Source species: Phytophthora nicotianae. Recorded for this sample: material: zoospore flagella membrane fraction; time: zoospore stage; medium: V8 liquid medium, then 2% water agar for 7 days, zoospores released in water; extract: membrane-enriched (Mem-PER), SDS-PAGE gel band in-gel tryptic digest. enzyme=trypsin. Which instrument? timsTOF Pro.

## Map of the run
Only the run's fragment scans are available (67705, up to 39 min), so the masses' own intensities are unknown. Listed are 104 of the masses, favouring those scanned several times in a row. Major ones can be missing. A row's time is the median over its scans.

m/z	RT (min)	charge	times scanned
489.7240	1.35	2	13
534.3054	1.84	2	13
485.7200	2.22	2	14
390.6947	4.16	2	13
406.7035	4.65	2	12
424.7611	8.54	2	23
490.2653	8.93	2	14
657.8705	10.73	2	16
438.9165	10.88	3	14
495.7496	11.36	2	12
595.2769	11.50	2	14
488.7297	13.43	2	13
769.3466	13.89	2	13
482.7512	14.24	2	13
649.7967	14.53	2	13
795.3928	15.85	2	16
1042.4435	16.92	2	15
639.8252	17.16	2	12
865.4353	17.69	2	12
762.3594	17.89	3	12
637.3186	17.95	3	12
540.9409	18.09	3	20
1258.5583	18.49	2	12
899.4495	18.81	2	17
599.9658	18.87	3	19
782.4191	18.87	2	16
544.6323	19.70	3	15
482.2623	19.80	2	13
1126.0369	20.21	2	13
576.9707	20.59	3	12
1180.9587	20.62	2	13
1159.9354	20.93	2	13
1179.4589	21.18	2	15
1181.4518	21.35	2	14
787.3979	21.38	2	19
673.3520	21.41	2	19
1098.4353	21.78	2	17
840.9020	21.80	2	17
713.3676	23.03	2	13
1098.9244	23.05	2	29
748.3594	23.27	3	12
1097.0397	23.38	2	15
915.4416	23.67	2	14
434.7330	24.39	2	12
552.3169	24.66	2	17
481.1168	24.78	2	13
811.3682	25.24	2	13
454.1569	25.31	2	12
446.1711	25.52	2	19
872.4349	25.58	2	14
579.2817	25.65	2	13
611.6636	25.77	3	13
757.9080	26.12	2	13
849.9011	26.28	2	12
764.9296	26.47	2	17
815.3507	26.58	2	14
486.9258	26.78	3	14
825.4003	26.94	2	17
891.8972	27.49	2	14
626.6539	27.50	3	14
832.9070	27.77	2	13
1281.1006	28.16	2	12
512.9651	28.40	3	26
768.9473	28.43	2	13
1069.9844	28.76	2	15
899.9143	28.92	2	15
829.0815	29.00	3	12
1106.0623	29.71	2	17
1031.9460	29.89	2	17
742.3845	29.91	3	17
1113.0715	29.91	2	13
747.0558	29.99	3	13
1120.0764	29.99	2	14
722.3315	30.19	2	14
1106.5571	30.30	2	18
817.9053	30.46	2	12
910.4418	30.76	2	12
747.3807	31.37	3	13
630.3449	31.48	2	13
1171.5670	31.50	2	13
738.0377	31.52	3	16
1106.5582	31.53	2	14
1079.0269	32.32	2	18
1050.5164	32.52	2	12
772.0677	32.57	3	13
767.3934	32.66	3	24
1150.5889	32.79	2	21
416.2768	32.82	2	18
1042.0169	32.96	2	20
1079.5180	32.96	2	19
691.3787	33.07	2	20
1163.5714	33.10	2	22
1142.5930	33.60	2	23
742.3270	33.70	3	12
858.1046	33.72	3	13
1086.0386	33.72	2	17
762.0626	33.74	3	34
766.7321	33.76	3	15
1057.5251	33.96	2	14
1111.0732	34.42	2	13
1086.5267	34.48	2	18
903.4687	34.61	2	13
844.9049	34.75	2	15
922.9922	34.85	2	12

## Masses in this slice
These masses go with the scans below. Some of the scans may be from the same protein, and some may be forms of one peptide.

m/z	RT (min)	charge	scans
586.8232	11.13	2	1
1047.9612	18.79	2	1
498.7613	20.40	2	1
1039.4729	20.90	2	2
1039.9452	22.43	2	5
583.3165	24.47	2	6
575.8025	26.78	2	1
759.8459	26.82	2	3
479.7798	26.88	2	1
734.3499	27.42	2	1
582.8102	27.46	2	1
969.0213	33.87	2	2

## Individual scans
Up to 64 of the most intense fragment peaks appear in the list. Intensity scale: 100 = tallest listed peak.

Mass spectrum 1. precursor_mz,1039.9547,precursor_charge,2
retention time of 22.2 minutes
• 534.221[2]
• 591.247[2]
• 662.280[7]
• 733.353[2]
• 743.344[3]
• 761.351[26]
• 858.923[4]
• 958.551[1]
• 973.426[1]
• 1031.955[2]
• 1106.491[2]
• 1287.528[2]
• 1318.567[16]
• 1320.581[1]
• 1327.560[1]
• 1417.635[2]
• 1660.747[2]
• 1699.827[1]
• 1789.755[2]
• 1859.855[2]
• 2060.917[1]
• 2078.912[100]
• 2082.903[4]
Matched peaks:
mz,ion
1106.49,y10
1318.57,y12
1417.64,y13
1660.75,y16
1789.76,y17
534.22,b5
591.25,b6
662.28,b7
761.35,b8
973.43,b10
743.34,b8-H2O
733.35,a8
2078.91,p
Interpretation: AFAEN(+0.98)GAVPDPNSTDNAEMK 0.90

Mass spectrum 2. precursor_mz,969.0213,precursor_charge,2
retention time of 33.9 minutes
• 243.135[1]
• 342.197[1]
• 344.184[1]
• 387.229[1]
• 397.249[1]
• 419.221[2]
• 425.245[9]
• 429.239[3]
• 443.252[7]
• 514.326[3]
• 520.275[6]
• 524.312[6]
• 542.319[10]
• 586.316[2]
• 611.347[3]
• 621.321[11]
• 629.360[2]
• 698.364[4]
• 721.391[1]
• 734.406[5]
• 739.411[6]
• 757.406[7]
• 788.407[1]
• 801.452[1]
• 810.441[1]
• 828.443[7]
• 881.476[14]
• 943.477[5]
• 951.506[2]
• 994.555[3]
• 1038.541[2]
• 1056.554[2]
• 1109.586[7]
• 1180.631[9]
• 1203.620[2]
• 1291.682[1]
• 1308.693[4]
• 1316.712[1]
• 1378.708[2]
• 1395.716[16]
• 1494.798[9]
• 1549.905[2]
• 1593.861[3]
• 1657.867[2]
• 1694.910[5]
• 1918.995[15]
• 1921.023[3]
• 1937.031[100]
Matched peaks:
mz,ion
419.22,y4
520.28,y5
621.32,y6
734.41,y7
881.48,y8
994.56,y9
1109.59,y10
1180.63,y11
1308.69,y12
1395.72,y13
698.36,y13++
1494.80,y14
1593.86,y15
1694.91,y16
243.14,b2
344.18,b3
443.25,b4
542.32,b5
629.36,b6
757.41,b7
828.44,b8
943.48,b9
1056.55,b10
1203.62,b11
1316.71,b12
1378.71,y13-NH3
425.25,b4-H2O
524.31,b5-H2O
611.35,b6-H2O
739.41,b7-H2O
810.44,b8-H2O
1038.54,b10-H2O
514.33,a5
1937.03,p
429.24,int ETVV
Interpretation: LETVVSQADIFITTTGNK 0.99

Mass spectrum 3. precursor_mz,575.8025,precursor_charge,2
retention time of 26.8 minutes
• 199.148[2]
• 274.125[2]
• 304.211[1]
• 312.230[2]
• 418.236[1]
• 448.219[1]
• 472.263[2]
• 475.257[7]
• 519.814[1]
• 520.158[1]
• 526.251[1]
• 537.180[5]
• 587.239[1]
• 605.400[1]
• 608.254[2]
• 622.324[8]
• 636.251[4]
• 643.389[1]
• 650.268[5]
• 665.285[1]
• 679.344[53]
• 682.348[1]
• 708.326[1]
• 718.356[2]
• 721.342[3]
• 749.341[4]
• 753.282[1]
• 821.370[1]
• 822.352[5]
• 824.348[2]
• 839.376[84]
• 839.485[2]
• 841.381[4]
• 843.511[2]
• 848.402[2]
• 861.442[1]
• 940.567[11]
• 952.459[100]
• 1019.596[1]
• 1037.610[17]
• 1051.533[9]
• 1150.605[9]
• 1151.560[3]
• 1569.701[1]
Matched peaks:
mz,ion
418.24,y4
475.26,y5
622.32,y6
679.34,y7
839.38,y8
952.46,y9
1051.53,y10
199.15,b2
312.23,b3
472.26,b4
848.40,b8
821.37,y8-H2O
822.35,y8-NH3
1150.61,p
274.13,int IC(+57.02)
Interpretation: VVIC(+57.02)GFGDVGK 0.99

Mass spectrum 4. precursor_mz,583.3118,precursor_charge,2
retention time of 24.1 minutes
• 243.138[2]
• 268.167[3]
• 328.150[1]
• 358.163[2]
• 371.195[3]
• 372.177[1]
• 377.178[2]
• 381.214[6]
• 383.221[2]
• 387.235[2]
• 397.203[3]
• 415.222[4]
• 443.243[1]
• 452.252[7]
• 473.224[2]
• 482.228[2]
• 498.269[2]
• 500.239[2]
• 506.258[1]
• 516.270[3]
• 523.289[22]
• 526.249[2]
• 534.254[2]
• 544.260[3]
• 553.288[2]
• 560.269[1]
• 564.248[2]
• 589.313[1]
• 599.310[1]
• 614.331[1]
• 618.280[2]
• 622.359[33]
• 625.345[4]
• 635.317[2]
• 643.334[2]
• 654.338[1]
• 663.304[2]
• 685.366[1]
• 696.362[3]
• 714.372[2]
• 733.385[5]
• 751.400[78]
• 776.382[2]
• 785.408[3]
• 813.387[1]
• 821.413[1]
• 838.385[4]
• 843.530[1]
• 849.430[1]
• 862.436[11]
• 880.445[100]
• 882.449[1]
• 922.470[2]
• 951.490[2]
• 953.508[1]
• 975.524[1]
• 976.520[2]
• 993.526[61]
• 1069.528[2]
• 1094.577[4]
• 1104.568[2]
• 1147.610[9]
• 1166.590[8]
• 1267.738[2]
Matched peaks:
mz,ion
381.21,y3
452.25,y4
523.29,y5
622.36,y6
751.40,y7
880.45,y8
993.53,y9
1094.58,y10
415.22,b4
544.26,b5
643.33,b6
714.37,b7
785.41,b8
506.26,y5-NH3
733.39,y7-H2O
862.44,y8-H2O
975.52,y9-H2O
268.17,b3-H2O
526.25,b5-H2O
696.36,b7-H2O
516.27,a5
358.16,int EEV
371.20,int EVAA
372.18,int LEE
473.22,int TLEE
Interpretation: ATLEEVAAYAK 0.99

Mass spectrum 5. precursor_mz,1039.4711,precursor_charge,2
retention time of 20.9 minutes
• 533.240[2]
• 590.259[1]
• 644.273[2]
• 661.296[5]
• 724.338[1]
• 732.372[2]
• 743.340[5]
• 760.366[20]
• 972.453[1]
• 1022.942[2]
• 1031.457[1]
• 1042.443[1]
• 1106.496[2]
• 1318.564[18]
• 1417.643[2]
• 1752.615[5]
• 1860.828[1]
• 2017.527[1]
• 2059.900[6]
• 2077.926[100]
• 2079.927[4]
Compared with scan 1, the neutral mass is about 0.97 Da lighter. Shared peaks include scan 1's y10, y12 and y13. Moved by the same mass: that scan's b8 to 760.37, b10 to 972.45.
Matched peaks:
mz,ion
1106.50,y10
1318.56,y12
1417.64,y13
533.24,b5
590.26,b6
661.30,b7
760.37,b8
972.45,b10
644.27,b7-NH3
743.34,b8-NH3
732.37,a8
2077.93,p
Interpretation: AFAENGAVPDPNSTDNAEMK 0.90

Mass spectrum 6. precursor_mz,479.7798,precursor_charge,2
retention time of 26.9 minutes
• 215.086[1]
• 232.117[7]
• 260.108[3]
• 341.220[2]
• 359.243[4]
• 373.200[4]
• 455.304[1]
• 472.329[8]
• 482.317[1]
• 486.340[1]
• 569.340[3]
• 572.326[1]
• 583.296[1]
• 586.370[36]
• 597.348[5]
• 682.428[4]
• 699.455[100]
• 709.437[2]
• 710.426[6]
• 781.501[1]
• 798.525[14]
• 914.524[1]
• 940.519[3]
Matched peaks:
mz,ion
359.24,y3
472.33,y4
586.37,y5
699.46,y6
798.53,y7
260.11,b2
455.30,y4-NH3
569.34,y5-NH3
682.43,y6-NH3
781.50,y7-NH3
583.30,b5-NH3
341.22,int LNI
Interpretation: C(+57.02)VLNIIAR 0.99

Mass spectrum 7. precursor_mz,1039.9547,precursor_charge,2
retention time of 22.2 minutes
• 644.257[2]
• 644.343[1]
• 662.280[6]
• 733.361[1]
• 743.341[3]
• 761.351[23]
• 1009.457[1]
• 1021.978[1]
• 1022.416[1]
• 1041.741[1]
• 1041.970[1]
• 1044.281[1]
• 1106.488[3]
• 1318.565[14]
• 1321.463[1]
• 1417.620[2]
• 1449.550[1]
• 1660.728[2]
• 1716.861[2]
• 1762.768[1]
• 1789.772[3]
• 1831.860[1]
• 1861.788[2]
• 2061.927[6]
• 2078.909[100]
Same precursor as scan 1 and at about the same time. The peaks in common include that scan's b7, b8, y10, y12, y13, y16 and y17.
Matched peaks:
mz,ion
1106.49,y10
1318.57,y12
1417.62,y13
1660.73,y16
1789.77,y17
662.28,b7
761.35,b8
743.34,b8-H2O
733.36,a8
2078.91,p
Interpretation: AFAEN(+0.98)GAVPDPNSTDNAEMK 0.85

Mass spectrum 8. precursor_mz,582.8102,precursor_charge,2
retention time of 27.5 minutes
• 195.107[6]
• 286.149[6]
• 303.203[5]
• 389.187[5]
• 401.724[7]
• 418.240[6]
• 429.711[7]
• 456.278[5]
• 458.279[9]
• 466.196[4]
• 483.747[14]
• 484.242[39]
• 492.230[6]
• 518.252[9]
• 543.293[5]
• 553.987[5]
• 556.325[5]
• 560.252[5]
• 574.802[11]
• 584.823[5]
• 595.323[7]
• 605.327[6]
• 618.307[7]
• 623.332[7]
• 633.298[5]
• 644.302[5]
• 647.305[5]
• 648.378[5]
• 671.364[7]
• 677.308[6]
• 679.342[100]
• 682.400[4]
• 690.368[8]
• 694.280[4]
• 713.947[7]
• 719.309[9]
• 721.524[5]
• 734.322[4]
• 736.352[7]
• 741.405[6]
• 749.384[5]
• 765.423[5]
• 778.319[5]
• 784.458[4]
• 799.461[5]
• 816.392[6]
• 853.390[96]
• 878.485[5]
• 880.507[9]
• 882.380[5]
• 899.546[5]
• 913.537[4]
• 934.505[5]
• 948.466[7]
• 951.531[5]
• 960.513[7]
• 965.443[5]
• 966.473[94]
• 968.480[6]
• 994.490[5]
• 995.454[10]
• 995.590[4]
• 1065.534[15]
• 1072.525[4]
Relative to scan 3, this peptide measures about 14.02 Da heavier. Recurring here: scan 3's y7. Shifted by that mass: that scan's y8 to 853.39, y9 to 966.47, y10 to 1065.53.
Matched peaks:
mz,ion
303.20,y3
679.34,y7
853.39,y8
966.47,y9
483.75,y9++
1065.53,y10
543.29,b5
690.37,b6
948.47,y9-H2O
492.23,int IC(+71.04)GF
Interpretation: VVIC(+71.04)GFGDVGK 0.90

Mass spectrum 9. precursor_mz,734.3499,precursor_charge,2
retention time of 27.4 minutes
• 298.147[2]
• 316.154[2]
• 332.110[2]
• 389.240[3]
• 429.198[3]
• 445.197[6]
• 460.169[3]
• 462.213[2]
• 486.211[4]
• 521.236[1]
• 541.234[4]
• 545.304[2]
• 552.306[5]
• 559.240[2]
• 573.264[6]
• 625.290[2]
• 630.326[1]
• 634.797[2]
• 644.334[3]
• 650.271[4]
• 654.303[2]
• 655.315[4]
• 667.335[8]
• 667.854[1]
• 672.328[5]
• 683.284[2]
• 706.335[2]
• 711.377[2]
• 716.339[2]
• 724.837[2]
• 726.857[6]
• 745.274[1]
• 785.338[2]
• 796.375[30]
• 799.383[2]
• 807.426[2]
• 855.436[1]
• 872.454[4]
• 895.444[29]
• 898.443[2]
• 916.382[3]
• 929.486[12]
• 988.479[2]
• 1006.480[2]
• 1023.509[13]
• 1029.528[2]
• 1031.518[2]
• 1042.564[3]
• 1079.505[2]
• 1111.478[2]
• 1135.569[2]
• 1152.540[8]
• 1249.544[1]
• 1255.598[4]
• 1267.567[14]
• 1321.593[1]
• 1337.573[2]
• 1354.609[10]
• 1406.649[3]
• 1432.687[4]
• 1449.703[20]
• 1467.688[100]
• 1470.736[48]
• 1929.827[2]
Matched peaks:
mz,ion
389.24,y3
552.31,y4
667.34,y5
796.38,y6
895.44,y7
1023.51,y8
1152.54,y9
1267.57,y10
1354.61,y11
316.15,b3
445.20,b4
573.26,b5
672.33,b6
916.38,b8
1321.59,b11
1006.48,y8-NH3
1249.54,y10-H2O
625.29,y10-H2O++
1337.57,y11-NH3
298.15,b3-H2O
654.30,b6-H2O
1467.69,p
332.11,int SDE
460.17,int SDEQ
Interpretation: LSDEQVEDYLEK 0.99

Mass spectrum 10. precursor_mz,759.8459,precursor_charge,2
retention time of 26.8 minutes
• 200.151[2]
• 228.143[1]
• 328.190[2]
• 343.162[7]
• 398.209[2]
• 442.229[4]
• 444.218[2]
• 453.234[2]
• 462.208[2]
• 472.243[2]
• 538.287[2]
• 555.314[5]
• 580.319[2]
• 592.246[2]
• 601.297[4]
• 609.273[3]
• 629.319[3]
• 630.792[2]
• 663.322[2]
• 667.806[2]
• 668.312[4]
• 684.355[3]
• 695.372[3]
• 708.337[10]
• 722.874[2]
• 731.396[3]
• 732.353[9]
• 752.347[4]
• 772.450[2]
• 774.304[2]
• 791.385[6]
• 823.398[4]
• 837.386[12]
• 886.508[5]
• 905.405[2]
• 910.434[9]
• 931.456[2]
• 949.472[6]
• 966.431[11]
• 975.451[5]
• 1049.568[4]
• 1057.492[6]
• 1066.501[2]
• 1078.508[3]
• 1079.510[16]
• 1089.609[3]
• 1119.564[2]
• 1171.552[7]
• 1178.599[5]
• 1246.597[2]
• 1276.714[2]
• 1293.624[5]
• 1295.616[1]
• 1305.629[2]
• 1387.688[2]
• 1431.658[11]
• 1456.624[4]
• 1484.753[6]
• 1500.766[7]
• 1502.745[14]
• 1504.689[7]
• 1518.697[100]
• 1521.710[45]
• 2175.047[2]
Matched peaks:
mz,ion
823.40,y6
910.43,y7
1057.49,y8
1171.55,y9
667.81,y10++
1431.66,y11
462.21,b4
609.27,b5
1066.50,b9
592.25,b5-NH3
1518.70,p
Interpretation: SPYNFSEQLYDR 0.90

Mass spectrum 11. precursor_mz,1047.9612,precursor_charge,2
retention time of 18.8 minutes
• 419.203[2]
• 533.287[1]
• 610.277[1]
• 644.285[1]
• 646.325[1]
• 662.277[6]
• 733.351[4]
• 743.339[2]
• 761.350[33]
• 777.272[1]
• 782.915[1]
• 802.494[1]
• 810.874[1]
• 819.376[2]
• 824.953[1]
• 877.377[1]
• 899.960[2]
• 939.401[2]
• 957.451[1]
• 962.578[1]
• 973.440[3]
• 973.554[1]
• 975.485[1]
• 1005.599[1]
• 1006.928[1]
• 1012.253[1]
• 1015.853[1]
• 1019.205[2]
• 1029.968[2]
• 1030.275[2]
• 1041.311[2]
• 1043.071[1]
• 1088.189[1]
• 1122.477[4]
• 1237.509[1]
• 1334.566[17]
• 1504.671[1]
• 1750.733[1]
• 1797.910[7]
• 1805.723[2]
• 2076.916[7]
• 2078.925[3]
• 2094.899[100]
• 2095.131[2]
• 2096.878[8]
Relative to scan 1, this peptide measures about 16.01 Da heavier. The peaks in common include scan 1's b7, b8 and b10. Moved by the same mass: scan 1's y12 to 1334.57.
Matched peaks:
mz,ion
1122.48,y10
1237.51,y11
1334.57,y12
1504.67,y14
419.20,b4
662.28,b7
761.35,b8
973.44,b10
743.34,b8-H2O
733.35,a8
2094.90,p
Interpretation: AFAEN(+0.98)GAVPDPNSTDNAEM(+15.99)K 0.55; else AFAEN(+0.98)GAVPDP(+15.99)NSTDNAEMK 0.30

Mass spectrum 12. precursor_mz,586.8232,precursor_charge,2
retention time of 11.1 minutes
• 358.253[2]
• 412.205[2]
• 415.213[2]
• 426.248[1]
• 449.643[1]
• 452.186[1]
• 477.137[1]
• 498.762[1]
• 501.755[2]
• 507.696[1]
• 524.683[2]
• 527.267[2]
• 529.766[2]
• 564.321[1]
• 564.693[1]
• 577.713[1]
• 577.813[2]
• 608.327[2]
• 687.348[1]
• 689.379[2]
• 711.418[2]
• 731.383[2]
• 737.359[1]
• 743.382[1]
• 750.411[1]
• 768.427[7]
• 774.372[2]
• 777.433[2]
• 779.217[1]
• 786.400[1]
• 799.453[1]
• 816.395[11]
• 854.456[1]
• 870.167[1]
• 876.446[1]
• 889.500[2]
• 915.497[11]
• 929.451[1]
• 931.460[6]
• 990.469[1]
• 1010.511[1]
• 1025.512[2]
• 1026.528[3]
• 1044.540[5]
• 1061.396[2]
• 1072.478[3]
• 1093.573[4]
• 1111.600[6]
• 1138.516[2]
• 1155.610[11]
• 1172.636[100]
Matched peaks:
mz,ion
768.43,y7
915.50,y8
1044.54,y9
816.40,b7
1026.53,b9
750.41,y7-H2O
577.81,p-H2O++
1172.64,p
Interpretation: KEFGPEQPLK 0.99

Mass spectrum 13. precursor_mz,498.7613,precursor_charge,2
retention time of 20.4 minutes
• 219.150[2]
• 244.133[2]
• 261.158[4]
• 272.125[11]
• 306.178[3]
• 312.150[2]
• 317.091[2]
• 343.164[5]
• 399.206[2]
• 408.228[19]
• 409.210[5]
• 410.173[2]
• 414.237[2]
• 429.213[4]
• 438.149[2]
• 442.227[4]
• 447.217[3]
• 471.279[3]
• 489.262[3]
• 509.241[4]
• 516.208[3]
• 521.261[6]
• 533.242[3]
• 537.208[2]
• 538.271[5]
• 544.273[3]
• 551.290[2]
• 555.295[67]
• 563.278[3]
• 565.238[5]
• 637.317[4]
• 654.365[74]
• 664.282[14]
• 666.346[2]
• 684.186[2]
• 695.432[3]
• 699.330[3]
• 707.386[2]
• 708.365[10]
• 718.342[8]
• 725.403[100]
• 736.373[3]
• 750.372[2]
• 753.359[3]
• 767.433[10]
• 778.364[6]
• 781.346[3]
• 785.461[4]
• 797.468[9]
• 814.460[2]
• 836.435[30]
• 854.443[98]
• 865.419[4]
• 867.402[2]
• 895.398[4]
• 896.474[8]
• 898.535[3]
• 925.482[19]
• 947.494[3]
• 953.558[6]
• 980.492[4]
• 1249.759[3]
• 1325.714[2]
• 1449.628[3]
Matched peaks:
mz,ion
261.16,y2
408.23,y3
555.30,y4
654.37,y5
725.40,y6
854.44,y7
925.48,y8
272.13,b3
343.16,b4
442.23,b5
736.37,b7
538.27,y4-NH3
708.37,y6-NH3
836.44,y7-H2O
244.13,a3
414.24,a5
Interpretation: AAEAVFFNK 0.99

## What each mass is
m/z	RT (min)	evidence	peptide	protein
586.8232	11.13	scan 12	KEFGPEQPLK	Adenosylhomocysteinase (A0A0W8DDS6)
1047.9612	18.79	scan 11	AFAEN(+0.98)GAVPDPNSTDNAEM(+15.99)K (site uncertain)	Adenosylhomocysteinase (A0A0W8DDS6)
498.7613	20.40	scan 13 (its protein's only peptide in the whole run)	AAEAVFFNK	Uncharacterized protein (A0A0W8BY17) (rests on one peptide)
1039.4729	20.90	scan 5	AFAENGAVPDPNSTDNAEMK	Adenosylhomocysteinase (A0A0W8DDS6)
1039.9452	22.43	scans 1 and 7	AFAEN(+0.98)GAVPDPNSTDNAEMK	Adenosylhomocysteinase (A0A0W8DDS6)
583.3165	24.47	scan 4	ATLEEVAAYAK	Xylose isomerase (W2M2T2)
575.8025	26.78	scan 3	VVIC(+57.02)GFGDVGK	Adenosylhomocysteinase (A0A0W8DDS6)
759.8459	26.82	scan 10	SPYNFSEQLYDR	Cullin-1 (A0A0W8DGP2)
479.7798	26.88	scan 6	C(+57.02)VLNIIAR	Adenosylhomocysteinase (A0A0W8DDS6)
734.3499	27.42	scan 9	LSDEQVEDYLEK	Cullin-1 (A0A0W8DGP2)
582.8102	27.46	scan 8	VVIC(+71.04)GFGDVGK	Adenosylhomocysteinase (A0A0W8DDS6)
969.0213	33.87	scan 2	LETVVSQADIFITTTGNK	Adenosylhomocysteinase (A0A0W8DDS6)

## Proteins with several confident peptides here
- Scans 1, 2, 3, 5, 6, 7, 8, 11 and 12: 5 peptides of Adenosylhomocysteinase (AM588_10007575, A0A0W8DDS6). These scans cover residues 37-46, 154-181, 263-273 and 309-326 of its 498 residues.
- Scans 9 and 10: 2 peptides of Cullin-1 (AM587_10010736, A0A0W8DGP2). These scans cover residues 61-72 and 409-420 of its 748 residues.